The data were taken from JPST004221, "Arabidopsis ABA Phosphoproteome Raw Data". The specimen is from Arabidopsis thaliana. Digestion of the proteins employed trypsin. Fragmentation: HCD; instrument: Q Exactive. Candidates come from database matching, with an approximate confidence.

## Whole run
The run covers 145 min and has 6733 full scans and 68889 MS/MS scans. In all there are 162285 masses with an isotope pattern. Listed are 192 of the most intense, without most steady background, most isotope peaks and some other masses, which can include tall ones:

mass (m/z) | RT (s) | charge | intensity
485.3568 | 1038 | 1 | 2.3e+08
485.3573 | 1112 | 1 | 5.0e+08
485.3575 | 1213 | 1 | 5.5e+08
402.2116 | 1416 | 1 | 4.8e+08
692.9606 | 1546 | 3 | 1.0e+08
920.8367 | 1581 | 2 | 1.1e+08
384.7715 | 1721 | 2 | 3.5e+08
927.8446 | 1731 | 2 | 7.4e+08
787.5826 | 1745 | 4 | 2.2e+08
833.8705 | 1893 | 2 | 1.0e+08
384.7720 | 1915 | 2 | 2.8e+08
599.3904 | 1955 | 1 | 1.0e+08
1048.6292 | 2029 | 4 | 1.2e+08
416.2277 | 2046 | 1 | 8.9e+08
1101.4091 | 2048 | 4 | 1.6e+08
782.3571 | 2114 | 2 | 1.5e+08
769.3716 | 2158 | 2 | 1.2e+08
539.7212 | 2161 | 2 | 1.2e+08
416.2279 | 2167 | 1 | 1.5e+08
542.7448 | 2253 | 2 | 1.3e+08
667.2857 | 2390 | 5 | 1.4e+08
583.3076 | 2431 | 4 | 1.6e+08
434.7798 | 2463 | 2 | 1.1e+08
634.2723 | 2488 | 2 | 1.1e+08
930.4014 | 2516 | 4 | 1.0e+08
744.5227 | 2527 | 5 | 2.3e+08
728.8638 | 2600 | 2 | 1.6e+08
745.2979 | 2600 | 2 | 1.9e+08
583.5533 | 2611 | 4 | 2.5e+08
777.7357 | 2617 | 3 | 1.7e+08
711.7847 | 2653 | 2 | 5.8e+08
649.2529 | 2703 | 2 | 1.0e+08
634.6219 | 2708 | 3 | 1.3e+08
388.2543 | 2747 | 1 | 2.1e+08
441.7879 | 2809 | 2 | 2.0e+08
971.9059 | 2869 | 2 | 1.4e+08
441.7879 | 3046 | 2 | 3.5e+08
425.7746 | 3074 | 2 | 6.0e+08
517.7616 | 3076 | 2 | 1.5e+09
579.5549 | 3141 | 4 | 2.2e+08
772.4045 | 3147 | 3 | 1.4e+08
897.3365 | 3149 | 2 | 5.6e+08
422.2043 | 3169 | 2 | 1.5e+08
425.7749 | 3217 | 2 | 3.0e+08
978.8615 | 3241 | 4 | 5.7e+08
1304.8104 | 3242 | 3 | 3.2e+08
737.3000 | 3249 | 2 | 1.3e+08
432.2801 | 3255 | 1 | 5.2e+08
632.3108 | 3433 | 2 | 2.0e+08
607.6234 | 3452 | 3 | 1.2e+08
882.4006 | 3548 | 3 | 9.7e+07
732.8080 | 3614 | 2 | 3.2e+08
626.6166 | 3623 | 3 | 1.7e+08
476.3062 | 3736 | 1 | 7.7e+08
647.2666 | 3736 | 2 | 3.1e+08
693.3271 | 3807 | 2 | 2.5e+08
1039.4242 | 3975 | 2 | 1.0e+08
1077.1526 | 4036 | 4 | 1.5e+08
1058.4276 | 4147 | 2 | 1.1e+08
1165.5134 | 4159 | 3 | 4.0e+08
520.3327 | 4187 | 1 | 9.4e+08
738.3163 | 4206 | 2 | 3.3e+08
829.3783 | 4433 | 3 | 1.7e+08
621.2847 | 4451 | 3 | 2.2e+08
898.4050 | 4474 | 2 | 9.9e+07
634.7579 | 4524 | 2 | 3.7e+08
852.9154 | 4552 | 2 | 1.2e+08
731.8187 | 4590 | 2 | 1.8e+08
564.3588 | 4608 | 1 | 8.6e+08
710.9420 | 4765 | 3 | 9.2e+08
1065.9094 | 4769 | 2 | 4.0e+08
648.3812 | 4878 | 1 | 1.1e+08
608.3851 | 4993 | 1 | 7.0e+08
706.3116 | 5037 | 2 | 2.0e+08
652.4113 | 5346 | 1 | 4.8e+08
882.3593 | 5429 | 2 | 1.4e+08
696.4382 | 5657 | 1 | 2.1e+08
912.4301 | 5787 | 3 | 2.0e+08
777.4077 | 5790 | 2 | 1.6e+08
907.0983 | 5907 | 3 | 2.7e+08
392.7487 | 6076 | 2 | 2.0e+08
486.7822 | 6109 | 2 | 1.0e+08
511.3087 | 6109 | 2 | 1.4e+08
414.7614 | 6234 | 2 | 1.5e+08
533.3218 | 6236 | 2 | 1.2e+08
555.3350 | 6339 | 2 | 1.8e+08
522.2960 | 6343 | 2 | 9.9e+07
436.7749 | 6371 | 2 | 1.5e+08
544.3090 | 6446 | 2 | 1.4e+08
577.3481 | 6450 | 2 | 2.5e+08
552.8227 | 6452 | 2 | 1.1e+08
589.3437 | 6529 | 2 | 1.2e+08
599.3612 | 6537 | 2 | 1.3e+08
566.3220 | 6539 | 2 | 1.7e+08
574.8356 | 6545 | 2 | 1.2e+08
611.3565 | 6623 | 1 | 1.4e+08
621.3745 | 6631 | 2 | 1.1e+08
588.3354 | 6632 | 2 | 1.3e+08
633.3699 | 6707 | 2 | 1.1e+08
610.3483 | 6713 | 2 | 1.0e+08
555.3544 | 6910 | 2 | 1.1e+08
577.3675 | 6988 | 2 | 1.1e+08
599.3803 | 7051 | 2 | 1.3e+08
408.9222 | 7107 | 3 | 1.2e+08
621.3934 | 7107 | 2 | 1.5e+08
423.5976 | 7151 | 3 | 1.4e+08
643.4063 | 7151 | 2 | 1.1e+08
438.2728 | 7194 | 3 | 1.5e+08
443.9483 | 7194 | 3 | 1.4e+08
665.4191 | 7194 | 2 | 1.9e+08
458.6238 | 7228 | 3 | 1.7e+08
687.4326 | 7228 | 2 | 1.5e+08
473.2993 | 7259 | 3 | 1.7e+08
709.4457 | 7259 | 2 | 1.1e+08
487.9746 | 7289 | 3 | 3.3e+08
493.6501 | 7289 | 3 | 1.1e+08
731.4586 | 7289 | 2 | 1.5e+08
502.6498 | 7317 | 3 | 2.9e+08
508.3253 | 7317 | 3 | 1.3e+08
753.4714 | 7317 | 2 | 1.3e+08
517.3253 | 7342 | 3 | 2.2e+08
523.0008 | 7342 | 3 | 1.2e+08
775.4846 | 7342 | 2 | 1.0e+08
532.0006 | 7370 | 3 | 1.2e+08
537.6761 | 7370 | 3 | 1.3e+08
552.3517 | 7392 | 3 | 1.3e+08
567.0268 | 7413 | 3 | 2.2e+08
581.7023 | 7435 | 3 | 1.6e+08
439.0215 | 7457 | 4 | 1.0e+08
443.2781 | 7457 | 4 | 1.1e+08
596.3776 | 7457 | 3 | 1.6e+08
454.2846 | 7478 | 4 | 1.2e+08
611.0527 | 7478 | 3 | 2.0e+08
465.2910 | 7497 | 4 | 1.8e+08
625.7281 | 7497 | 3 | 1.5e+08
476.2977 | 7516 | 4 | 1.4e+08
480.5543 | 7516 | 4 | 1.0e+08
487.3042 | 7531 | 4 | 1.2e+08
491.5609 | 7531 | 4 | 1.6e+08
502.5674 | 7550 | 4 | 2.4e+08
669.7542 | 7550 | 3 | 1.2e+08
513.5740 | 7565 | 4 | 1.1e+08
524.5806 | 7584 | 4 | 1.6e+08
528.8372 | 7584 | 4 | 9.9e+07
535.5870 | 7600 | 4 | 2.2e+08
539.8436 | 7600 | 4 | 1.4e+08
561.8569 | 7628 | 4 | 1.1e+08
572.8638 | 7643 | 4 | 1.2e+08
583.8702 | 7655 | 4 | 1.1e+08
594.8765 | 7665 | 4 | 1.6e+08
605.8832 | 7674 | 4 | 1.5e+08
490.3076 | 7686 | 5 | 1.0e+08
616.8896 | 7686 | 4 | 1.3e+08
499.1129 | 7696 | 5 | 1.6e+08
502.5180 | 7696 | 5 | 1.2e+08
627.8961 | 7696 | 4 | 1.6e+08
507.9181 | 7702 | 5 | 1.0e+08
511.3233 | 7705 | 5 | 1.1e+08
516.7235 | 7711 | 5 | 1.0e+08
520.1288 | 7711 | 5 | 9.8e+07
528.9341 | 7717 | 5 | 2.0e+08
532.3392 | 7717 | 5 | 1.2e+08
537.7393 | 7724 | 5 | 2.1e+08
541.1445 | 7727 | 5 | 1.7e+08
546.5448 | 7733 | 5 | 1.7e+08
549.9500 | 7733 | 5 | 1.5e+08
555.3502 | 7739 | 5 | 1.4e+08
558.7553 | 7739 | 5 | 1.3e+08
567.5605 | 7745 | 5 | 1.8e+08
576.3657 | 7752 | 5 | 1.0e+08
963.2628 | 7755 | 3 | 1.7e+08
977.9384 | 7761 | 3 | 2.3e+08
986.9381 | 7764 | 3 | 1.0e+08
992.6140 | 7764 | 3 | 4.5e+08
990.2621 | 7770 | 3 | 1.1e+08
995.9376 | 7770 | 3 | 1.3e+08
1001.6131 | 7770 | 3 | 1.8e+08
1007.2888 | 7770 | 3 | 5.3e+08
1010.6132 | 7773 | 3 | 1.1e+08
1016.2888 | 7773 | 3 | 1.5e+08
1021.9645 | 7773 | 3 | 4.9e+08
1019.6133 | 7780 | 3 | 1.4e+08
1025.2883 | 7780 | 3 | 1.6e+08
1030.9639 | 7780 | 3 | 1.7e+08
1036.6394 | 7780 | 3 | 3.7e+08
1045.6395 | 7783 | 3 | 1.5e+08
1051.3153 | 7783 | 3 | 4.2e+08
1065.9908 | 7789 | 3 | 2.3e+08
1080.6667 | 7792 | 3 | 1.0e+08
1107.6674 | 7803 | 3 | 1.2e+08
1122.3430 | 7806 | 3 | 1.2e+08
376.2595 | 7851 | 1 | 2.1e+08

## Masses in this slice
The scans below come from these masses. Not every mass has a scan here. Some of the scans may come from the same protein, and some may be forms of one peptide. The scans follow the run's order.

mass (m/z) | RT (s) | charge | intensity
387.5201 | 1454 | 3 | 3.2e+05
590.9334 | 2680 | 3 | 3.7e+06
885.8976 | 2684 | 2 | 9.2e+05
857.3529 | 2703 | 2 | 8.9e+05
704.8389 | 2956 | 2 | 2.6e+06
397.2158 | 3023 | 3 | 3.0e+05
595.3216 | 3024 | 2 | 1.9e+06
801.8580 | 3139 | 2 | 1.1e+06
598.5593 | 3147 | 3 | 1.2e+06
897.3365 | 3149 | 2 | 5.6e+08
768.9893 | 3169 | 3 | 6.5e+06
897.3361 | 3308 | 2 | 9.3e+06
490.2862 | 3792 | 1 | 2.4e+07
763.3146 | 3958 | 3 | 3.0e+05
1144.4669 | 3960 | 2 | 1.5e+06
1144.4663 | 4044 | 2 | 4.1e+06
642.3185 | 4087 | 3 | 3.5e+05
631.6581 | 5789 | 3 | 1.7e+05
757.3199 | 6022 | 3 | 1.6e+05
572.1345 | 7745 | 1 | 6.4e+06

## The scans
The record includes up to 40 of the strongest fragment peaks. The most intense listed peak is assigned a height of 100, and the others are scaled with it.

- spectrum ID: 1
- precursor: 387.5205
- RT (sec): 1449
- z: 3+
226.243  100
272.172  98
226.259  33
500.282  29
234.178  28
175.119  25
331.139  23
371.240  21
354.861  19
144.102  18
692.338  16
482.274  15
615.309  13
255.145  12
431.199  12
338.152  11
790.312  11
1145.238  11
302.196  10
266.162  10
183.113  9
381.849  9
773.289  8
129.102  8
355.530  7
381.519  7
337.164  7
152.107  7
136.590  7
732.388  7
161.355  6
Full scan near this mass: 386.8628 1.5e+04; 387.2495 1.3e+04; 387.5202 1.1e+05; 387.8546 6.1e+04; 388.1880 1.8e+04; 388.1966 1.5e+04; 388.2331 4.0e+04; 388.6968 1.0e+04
Peak labels:
175.119: y1+
272.172: y2+
136.590: y2++
371.240: y3+
500.282: y4+
615.309: y5+
266.162: b2+
331.139: b5++
790.312: b6+
255.145: y2-NH3+
482.274: y4-H2O+
692.338: b6-H3PO4+
773.289: b6-NH3+
354.861: p-H3PO4+++
381.519: p-H2O+++
381.849: p-H2O+++ isotope
Proposed sequence: KHS(ph)LDEVPR
Confidence in the match: 99%
Protein: Type I inositol polyphosphate 5-phosphatase 13 (IP5P13, Q9SYK4)

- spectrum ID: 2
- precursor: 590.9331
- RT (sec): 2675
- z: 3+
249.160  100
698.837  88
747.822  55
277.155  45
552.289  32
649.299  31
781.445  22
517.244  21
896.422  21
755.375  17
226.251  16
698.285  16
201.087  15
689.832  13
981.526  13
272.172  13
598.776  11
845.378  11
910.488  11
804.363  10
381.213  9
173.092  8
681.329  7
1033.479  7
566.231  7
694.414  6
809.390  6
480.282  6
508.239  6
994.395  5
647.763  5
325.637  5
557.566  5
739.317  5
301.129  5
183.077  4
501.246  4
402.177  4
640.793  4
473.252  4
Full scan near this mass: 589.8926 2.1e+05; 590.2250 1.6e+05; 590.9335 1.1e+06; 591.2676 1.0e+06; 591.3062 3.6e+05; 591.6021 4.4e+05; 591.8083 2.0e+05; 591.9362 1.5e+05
Peak labels:
272.172: y2+
325.637: y5++
994.395: y8+
566.231: y9++
647.763: y10++
698.285: y11++
747.822: y12++
804.363: y13++
277.155: b2+
552.289: y5-H3PO4+
681.329: y6-H3PO4+
809.390: y7-H3PO4+
896.422: y8-H3PO4+
1033.479: y9-H3PO4+
517.244: y9-H3PO4++
598.776: y10-H3PO4++
649.299: y11-H3PO4++
698.837: y12-H3PO4++
755.375: y13-H3PO4++
249.160: a2+
301.129: int(YH)
402.177: int(TYH)
501.246: int(VTYH)
Proposed sequence: YLVTYHSQEPS(ph)NPR
Confidence in the match: 98%
Protein: Eukaryotic translation initiation factor 3 subunit B (TIF3B1, Q9C5Z1)

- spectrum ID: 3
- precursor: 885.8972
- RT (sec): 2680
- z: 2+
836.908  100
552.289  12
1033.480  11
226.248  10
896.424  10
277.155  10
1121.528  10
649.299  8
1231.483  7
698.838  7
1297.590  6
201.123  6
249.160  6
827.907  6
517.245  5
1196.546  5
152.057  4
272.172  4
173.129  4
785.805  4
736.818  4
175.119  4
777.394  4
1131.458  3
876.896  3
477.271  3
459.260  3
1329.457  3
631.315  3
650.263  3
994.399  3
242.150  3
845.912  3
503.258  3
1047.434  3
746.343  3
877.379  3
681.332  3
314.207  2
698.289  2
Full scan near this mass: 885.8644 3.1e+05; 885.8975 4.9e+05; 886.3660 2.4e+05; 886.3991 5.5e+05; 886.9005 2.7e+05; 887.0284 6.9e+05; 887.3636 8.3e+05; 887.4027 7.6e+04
The same neutral mass as scan 2, at another charge and at about the same time. Recurring here: that scan's b2+, y2+, y8+ and y11++.
Peak labels:
175.119: y1+
272.172: y2+
650.263: y5+
994.399: y8+
1131.458: y9+
698.289: y11++
277.155: b2+
477.271: b4+
777.394: b6+
1121.528: b9+
552.289: y5-H3PO4+
681.332: y6-H3PO4+
896.424: y8-H3PO4+
1033.480: y9-H3PO4+
517.245: y9-H3PO4++
1196.546: y10-H3PO4+
1297.590: y11-H3PO4+
649.299: y11-H3PO4++
698.838: y12-H3PO4++
459.260: b4-H2O+
249.160: a2+
836.908: p-H3PO4++
876.896: p-H2O++
877.379: p-NH3++
173.129: int(VT-CO)
201.123: int(VT)
314.207: int(LVT)
Proposed sequence: YLVTYHSQEPS(ph)NPR
Confidence in the match: 99%
Protein: Eukaryotic translation initiation factor 3 subunit B (TIF3B1, Q9C5Z1)

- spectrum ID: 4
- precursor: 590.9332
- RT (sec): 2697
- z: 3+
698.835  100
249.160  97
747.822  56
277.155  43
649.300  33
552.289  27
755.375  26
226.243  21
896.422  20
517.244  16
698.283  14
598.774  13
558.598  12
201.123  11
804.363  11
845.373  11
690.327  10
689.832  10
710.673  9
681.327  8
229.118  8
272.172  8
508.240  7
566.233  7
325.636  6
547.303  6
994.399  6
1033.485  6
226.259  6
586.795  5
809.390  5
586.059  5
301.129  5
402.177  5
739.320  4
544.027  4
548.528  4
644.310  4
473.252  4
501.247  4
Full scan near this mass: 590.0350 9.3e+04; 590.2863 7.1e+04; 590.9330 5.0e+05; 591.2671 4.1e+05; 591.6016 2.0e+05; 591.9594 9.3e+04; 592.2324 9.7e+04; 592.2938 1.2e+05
The same precursor as scan 2 and at about the same time. Recurring here: that scan's b2+, y2+, y5++, y8+, y9++, y11++, y12++ and y13++.
Peak labels:
272.172: y2+
325.636: y5++
994.399: y8+
566.233: y9++
698.283: y11++
747.822: y12++
804.363: y13++
277.155: b2+
552.289: y5-H3PO4+
681.327: y6-H3PO4+
809.390: y7-H3PO4+
896.422: y8-H3PO4+
1033.485: y9-H3PO4+
517.244: y9-H3PO4++
598.774: y10-H3PO4++
649.300: y11-H3PO4++
698.835: y12-H3PO4++
755.375: y13-H3PO4++
644.310: b11-H3PO4++
249.160: a2+
201.123: int(VT)
301.129: int(YH)
402.177: int(TYH)
501.247: int(VTYH)
Proposed sequence: YLVTYHSQEPS(ph)NPR
Confidence in the match: 95%
Protein: Eukaryotic translation initiation factor 3 subunit B (TIF3B1, Q9C5Z1)

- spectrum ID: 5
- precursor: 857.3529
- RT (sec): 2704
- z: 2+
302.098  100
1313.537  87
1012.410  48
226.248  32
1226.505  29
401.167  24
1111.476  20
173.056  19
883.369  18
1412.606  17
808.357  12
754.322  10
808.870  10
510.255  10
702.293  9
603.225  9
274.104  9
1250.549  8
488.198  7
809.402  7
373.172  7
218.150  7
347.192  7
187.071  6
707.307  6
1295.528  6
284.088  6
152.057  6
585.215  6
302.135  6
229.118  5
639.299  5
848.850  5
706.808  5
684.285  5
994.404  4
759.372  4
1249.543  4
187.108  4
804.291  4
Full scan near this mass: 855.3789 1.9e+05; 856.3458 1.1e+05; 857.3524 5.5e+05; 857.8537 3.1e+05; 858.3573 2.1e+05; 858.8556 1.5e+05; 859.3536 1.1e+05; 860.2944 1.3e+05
Peak labels:
218.150: y2+
347.192: y3+
510.255: y4+
639.299: y5+
754.322: y6+
883.369: y7+
1012.410: y8+
1111.476: y9+
1226.505: y10+
1313.537: y11+
1412.606: y12+
706.808: y12++
173.056: b2+
302.098: b3+
401.167: b4+
488.198: b5+
603.225: b6+
702.293: b7+
994.404: y8-H2O+
1295.528: y11-H2O+
284.088: b3-H2O+
585.215: b6-H2O+
684.285: b7-H2O+
274.104: a3+
373.172: a4+
187.071: int(GE)
187.108: int(VS)
229.118: int(EV)
302.135: int(VSD)
707.307: y12++ isotope
Proposed sequence: DGEVSDVEEDEYEAK
Confidence in the match: 99%
Protein: Eukaryotic translation initiation factor 3 subunit B (TIF3B1, Q9C5Z1)

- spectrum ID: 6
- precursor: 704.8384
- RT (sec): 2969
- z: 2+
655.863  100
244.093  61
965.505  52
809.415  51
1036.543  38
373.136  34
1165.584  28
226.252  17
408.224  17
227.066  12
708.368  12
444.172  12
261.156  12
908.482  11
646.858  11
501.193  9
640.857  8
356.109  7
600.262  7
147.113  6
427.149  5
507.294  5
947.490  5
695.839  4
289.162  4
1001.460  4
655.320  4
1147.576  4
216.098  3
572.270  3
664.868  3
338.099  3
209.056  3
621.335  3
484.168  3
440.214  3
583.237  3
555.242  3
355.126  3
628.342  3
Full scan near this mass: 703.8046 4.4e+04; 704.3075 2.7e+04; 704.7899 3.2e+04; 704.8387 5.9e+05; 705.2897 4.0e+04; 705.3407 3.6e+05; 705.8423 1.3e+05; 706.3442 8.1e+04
Peak labels:
147.113: y1+
261.156: y2+
408.224: y3+
507.294: y4+
621.335: y5+
708.368: y6+
809.415: y7+
908.482: y8+
965.505: y9+
1036.543: y10+
1165.584: y11+
244.093: b2+
373.136: b3+
444.172: b4+
501.193: b5+
600.262: b6+
1001.460: b10+
947.490: y9-H2O+
1147.576: y11-H2O+
227.066: b2-NH3+
355.126: b3-H2O+
356.109: b3-NH3+
427.149: b4-NH3+
484.168: b5-NH3+
583.237: b6-NH3+
216.098: a2+
572.270: a6+
695.839: p-H2O++
Proposed sequence: DQEAGVTSNVFNK
Confidence in the match: 99%
Protein: Protein NRT1/ PTR FAMILY 6.3 (NPF6.3, Q05085)

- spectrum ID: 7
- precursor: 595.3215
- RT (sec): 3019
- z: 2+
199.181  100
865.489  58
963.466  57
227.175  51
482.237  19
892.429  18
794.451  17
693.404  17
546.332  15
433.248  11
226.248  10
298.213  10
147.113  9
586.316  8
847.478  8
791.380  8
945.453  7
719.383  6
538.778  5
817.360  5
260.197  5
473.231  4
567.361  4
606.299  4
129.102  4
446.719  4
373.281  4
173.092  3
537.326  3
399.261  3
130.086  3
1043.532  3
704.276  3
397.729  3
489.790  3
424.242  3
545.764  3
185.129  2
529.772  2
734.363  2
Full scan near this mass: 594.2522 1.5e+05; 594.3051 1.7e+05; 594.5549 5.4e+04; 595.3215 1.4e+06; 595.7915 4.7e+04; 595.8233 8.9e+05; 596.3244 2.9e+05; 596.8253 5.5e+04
Peak labels:
147.113: y1+
260.197: y2+
373.281: y3+
567.361: y5+
734.363: y6+
791.380: y7+
892.429: y8+
446.719: y8++
963.466: y9+
482.237: y9++
538.778: y10++
227.175: b2+
298.213: b3+
399.261: b4+
817.360: b8+
1043.532: b10+
129.102: y1-H2O+
130.086: y1-NH3+
693.404: y7-H3PO4+
794.451: y8-H3PO4+
397.729: y8-H3PO4++
865.489: y9-H3PO4+
945.453: y9-H2O+
433.248: y9-H3PO4++
473.231: y9-H2O++
489.790: y10-H3PO4++
529.772: y10-H2O++
719.383: b8-H3PO4+
199.181: a2+
546.332: p-H3PO4++
586.316: p-H2O++
173.092: int(AT)
185.129: int(IA)
Proposed sequence: LIATGS(ph)GHLIK
Confidence in the match: 99%
Protein: Protein EARLY-RESPONSIVE TO DEHYDRATION 7, chloroplastic (ERD7, O48832)

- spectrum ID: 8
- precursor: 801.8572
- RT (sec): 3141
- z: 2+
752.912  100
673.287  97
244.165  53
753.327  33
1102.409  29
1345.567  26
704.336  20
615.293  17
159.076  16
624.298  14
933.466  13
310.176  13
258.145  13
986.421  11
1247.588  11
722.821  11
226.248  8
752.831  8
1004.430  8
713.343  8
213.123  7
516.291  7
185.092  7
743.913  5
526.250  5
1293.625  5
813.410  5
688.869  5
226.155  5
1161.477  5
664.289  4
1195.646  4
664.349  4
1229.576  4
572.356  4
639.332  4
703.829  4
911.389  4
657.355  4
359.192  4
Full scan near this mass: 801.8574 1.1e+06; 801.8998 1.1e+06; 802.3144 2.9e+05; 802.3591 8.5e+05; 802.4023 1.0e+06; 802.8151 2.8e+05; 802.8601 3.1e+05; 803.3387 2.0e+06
Peak labels:
244.165: y2+
359.192: y3+
657.355: y6+
911.389: y8+
1161.477: y10+
1345.567: y12+
673.287: y12++
722.821: y13++
159.076: b2+
258.145: b3+
226.155: y2-H2O+
813.410: y8-H3PO4+
1247.588: y12-H3PO4+
624.298: y12-H3PO4++
185.092: int(PS)
Proposed sequence: SAVPSSYS(ph)SGQLDPK
Confidence in the match: 65%
Competing matches: SAVPSSYSS(ph)GQLDPK (confidence 25%); SAVPSS(ph)YSSGQLDPK (confidence 5%)
These differ only in where the modification sits.
Protein: glucose-6-phosphate 1-epimerase (At5g57330, A0A178UC08)

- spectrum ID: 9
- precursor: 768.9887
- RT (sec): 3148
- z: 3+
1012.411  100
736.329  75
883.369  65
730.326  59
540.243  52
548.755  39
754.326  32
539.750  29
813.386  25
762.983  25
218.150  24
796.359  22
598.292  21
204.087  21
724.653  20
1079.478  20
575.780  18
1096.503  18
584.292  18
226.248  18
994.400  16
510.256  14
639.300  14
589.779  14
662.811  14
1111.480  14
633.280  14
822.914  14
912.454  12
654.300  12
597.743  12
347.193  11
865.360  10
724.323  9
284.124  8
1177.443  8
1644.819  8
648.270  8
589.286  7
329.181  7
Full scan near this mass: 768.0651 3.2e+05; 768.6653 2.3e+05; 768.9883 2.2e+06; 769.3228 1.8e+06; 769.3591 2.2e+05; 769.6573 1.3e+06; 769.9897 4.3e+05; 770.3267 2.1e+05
Compared with scan 5, this peptide measures about 591.25 Da heavier. The peaks in common include scan 5's y2+, y3+, y4+, y5+, y6+, y7+, y8+ and y9+.
Peak labels:
218.150: y2+
347.193: y3+
510.256: y4+
639.300: y5+
754.326: y6+
883.369: y7+
1012.411: y8+
1111.480: y9+
813.386: b7+
912.454: b8+
597.743: b10++
329.181: y3-H2O+
865.360: y7-H2O+
994.400: y8-H2O+
648.270: y11-H3PO4++
796.359: b7-NH3+
1096.503: b10-H3PO4+
1177.443: b10-NH3+
548.755: b10-H3PO4++
598.292: b11-H3PO4++
662.811: b12-H3PO4++
736.329: p-H3PO4+++
762.983: p-H2O+++
Proposed sequence: QNLRDGEVS(ph)DVEEDEYEAK
Confidence in the match: 99%
Protein: Eukaryotic translation initiation factor 3 subunit B (TIF3B1, Q9C5Z1)

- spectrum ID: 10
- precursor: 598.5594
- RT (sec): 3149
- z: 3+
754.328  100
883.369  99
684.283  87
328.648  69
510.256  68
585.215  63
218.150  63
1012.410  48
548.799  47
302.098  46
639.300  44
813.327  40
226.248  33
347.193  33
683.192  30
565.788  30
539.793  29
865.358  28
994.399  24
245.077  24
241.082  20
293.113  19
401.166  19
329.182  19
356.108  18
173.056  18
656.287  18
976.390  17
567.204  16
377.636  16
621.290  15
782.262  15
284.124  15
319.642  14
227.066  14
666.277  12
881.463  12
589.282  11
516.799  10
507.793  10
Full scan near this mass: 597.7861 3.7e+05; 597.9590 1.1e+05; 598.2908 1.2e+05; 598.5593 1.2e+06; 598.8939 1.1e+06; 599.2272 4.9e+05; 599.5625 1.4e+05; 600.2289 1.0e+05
Relative to scan 5, the neutral mass is about 79.97 Da heavier. Recurring here: scan 5's b4+, y2+, y3+, y4+, y5+, y6+, y7+ and y8+. Moved by the same mass: scan 5's b6+ to 683.192, b7+ to 782.262.
Peak labels:
218.150: y2+
347.193: y3+
510.256: y4+
639.300: y5+
754.328: y6+
883.369: y7+
1012.410: y8+
173.056: b2+
302.098: b3+
401.166: b4+
683.192: b6+
782.262: b7+
329.182: y3-H2O+
621.290: y5-H2O+
865.358: y7-H2O+
994.399: y8-H2O+
585.215: b6-H3PO4+
684.283: b7-H3PO4+
813.327: b8-H3PO4+
227.066: int(ED-H2O)
245.077: int(ED)
293.113: int(EY)
Proposed sequence: DGEVS(ph)DVEEDEYEAK
Confidence in the match: 99%
Protein: Eukaryotic translation initiation factor 3 subunit B (TIF3B1, Q9C5Z1)

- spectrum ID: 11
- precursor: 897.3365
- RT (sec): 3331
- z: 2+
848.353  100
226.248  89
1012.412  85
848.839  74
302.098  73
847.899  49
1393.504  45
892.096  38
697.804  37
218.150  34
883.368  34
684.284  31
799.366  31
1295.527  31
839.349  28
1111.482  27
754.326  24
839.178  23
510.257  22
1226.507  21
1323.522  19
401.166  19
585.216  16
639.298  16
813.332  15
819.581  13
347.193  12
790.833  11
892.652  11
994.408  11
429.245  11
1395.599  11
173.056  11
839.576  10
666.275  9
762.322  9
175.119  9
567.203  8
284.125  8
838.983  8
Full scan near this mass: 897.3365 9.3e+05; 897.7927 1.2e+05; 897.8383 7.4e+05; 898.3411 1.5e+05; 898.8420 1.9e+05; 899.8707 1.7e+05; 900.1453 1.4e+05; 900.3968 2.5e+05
The same neutral mass as scan 10, in a different charge state, but 3 min later. The peaks in common include scan 10's b4+, y2+, y3+, y4+, y5+, y6+, y7+ and y8+.
Peak labels:
218.150: y2+
347.193: y3+
510.257: y4+
639.298: y5+
754.326: y6+
883.368: y7+
1012.412: y8+
1111.482: y9+
1226.507: y10+
1393.504: y11+
173.056: b2+
302.098: b3+
401.166: b4+
994.408: y8-H2O+
1295.527: y11-H3PO4+
697.804: y12-H3PO4++
762.322: y13-H3PO4++
790.833: y14-H3PO4++
585.216: b6-H3PO4+
684.284: b7-H3PO4+
813.332: b8-H3PO4+
848.353: p-H3PO4++
Proposed sequence: DGEVS(ph)DVEEDEYEAK
Confidence in the match: 99%
Protein: Eukaryotic translation initiation factor 3 subunit B (TIF3B1, Q9C5Z1)

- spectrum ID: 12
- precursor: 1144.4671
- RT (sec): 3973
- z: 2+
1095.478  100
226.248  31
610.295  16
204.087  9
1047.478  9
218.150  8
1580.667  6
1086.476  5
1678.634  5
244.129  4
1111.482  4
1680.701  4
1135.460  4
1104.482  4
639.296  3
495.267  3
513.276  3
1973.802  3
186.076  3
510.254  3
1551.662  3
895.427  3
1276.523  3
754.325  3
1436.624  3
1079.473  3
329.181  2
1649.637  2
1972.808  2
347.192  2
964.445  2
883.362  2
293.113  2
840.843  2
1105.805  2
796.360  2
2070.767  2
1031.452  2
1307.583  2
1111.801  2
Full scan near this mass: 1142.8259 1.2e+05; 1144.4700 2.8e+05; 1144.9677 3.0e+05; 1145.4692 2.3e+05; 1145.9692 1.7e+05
Against scan 9, this peptide measures about 17.02 Da lighter. The peaks in common include scan 9's y2+, y3+, y4+, y5+, y6+, y7+ and y9+. Shifted by that mass: scan 9's b7+ to 796.360, b8+ to 895.427.
Peak labels:
218.150: y2+
347.192: y3+
510.254: y4+
639.296: y5+
754.325: y6+
883.362: y7+
1111.482: y9+
1678.634: y14+
495.267: b4+
610.295: b5+
796.360: b7+
895.427: b8+
1276.523: b11+
1649.637: b14+
2070.767: b17+
329.181: y3-H2O+
1580.667: y14-H3PO4+
964.445: b9-H3PO4+
1079.473: b10-H3PO4+
1307.583: b12-H3PO4+
1436.624: b13-H3PO4+
1551.662: b14-H3PO4+
1680.701: b15-H3PO4+
840.843: b15-H3PO4++
1972.808: b17-H3PO4+
1095.478: p-H3PO4++
1135.460: p-H2O++
293.113: int(EY)
1973.802: b17-H3PO4+ isotope
Proposed sequence: (pyro)-QNLRDGEVS(ph)DVEEDEYEAK
Confidence in the match: 99%
Protein: Eukaryotic translation initiation factor 3 subunit B (TIF3B1, Q9C5Z1)

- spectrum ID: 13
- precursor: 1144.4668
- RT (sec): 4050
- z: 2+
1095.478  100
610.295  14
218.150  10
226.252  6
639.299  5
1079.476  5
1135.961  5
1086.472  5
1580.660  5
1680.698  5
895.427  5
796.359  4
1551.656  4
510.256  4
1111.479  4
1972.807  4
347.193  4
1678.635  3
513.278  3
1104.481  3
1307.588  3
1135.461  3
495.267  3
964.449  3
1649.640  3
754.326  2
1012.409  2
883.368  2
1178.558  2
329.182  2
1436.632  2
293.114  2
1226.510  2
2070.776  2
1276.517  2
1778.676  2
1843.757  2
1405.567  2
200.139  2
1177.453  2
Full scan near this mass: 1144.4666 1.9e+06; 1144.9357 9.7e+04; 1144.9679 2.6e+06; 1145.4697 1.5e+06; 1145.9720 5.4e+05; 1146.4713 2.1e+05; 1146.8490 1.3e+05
The same precursor as scan 12. The peaks in common include that scan's y2+, y3+, y4+, y5+, y6+, y7+, y9+ and y14+.
Peak labels:
218.150: y2+
347.193: y3+
510.256: y4+
639.299: y5+
754.326: y6+
883.368: y7+
1012.409: y8+
1111.479: y9+
1226.510: y10+
1678.635: y14+
495.267: b4+
610.295: b5+
796.359: b7+
895.427: b8+
1177.453: b10+
1276.517: b11+
1405.567: b12+
1649.640: b14+
1778.676: b15+
2070.776: b17+
200.139: y2-H2O+
329.182: y3-H2O+
1580.660: y14-H3PO4+
964.449: b9-H3PO4+
1079.476: b10-H3PO4+
1307.588: b12-H3PO4+
1436.632: b13-H3PO4+
1551.656: b14-H3PO4+
1680.698: b15-H3PO4+
1843.757: b16-H3PO4+
1972.807: b17-H3PO4+
1095.478: p-H3PO4++
1135.461: p-H2O++
1135.961: p-NH3++
293.114: int(EY)
Proposed sequence: (pyro)-QNLRDGEVS(ph)DVEEDEYEAK
Confidence in the match: 99%
Protein: Eukaryotic translation initiation factor 3 subunit B (TIF3B1, Q9C5Z1)

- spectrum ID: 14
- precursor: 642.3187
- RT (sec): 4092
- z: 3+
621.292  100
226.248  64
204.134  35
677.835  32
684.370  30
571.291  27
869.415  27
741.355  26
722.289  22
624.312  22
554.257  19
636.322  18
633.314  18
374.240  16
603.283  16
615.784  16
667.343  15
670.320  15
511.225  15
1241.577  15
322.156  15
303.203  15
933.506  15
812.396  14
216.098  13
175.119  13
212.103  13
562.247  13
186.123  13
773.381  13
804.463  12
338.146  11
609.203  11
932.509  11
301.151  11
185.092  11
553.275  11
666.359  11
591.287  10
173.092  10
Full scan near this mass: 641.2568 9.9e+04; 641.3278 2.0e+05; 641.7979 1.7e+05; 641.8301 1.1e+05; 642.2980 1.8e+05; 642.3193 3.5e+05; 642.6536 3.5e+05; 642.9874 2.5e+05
Peak labels:
175.119: y1+
804.463: y7+
812.396: b7+
591.287: b11-H3PO4++
636.322: p-H2O+++
Proposed sequence: DVSFYSIKT(ph)GTKTLER
Confidence in the match: 20%
Competing matches: SVGGQPVVMDSAKGS(ph)RIR picked at isotope +1 (confidence 15%); SVGGQPVVMDS(ph)AKGSRIR picked at isotope +1 (confidence 5%)

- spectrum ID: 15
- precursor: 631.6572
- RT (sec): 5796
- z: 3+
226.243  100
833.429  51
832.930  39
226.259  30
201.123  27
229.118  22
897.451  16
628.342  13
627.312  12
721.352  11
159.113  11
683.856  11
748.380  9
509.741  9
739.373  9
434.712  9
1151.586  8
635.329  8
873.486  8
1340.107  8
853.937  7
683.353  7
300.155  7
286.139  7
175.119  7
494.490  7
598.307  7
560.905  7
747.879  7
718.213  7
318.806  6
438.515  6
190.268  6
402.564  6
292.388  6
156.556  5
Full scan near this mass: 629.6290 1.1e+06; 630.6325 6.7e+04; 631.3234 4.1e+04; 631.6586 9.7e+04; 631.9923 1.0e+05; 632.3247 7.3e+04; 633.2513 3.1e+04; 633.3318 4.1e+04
Peak labels:
175.119: y1+
873.486: y7+
1151.586: y9+
683.353: y11++
747.879: y12++
832.930: y14++
897.451: y15++
229.118: b2+
286.139: b3+
628.342: y5-NH3+
739.373: y12-NH3++
201.123: a2+
300.155: int(EGL)
683.856: y11++ isotope
748.380: y12++ isotope
833.429: y14++ isotope
Proposed sequence: VEGLETLDYLDNLKDR
Confidence in the match: 99%
Protein: glucose-6-phosphate 1-epimerase (At5g57330, A0A178UC08)

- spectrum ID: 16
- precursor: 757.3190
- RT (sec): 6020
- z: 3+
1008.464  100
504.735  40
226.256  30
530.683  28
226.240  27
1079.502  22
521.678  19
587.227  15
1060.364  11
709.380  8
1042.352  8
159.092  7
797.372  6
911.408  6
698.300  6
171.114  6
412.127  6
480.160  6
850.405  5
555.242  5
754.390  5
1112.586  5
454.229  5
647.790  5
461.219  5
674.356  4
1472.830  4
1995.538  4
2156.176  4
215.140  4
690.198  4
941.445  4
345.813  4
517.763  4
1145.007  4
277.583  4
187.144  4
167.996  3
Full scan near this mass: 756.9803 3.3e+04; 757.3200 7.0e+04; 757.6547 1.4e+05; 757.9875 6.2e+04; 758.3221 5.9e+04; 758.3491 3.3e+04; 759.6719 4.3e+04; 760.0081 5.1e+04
Peak labels:
454.229: y4+
698.300: y6+
797.372: y7+
911.408: y8+
1008.464: y9+
504.735: y9++
1079.502: y10+
690.198: b5+
1060.364: b8-H2O+
187.144: int(TL-CO)
215.140: int(TL)
555.242: int(PNVED)
159.092: imm(W)
Proposed sequence: QC(cam)SAY(ph)WTTLAPNVEDYSGK
Confidence in the match: 60%
Competing matches: QC(cam)S(ph)AYWTTLAPNVEDYSGK (confidence 25%)
These differ only in where the modification sits.
Protein: Protein EARLY-RESPONSIVE TO DEHYDRATION 7, chloroplastic (ERD7, O48832)

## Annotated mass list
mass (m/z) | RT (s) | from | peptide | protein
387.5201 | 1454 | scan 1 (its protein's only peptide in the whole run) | KHS(ph)LDEVPR | IP5P13 (rests on one peptide)
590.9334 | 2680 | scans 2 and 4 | YLVTYHSQEPS(ph)NPR | TIF3B1
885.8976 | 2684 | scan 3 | YLVTYHSQEPS(ph)NPR | TIF3B1
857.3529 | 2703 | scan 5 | DGEVSDVEEDEYEAK | TIF3B1
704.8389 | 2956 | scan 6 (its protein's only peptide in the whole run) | DQEAGVTSNVFNK | NPF6.3 (rests on one peptide)
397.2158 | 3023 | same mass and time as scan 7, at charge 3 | LIATGS(ph)GHLIK | ERD7
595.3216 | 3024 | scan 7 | LIATGS(ph)GHLIK | ERD7
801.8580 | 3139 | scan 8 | SAVPSSYS(ph)SGQLDPK (site uncertain) | glucose-6-phosphate 1-epimerase (A0A178UC08)
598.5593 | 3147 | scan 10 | DGEVS(ph)DVEEDEYEAK | TIF3B1
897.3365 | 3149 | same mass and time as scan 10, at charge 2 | DGEVS(ph)DVEEDEYEAK | TIF3B1
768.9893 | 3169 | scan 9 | QNLRDGEVS(ph)DVEEDEYEAK | TIF3B1
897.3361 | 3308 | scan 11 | DGEVS(ph)DVEEDEYEAK | TIF3B1
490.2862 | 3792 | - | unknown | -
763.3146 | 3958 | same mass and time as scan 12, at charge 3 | (pyro)-QNLRDGEVS(ph)DVEEDEYEAK | TIF3B1
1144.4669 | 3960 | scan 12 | (pyro)-QNLRDGEVS(ph)DVEEDEYEAK | TIF3B1
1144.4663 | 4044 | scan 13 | (pyro)-QNLRDGEVS(ph)DVEEDEYEAK | TIF3B1
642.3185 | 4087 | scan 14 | DVSFYSIKT(ph)GTKTLER (only a guess) | -
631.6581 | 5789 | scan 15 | VEGLETLDYLDNLKDR | glucose-6-phosphate 1-epimerase (A0A178UC08)
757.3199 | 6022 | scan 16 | QC(cam)SAY(ph)WTTLAPNVEDYSGK (site uncertain) | ERD7
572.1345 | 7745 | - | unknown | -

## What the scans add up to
- Scans 2, 3, 4, 5, 9, 10, 11, 12 and 13: 3 peptides of Eukaryotic translation initiation factor 3 subunit B (TIF3B1, Q9C5Z1). These scans cover residues 263-276 and 676-694 of its 712 residues.
- Scans 7 and 16: 2 peptides of Protein EARLY-RESPONSIVE TO DEHYDRATION 7, chloroplastic (ERD7, O48832). These scans cover residues 235-253 and 257-267 of its 452 residues.
- Scans 8 and 15: 2 peptides of glucose-6-phosphate 1-epimerase (At5g57330, A0A178UC08). These scans cover residues 180-195 and 294-308 of its 312 residues.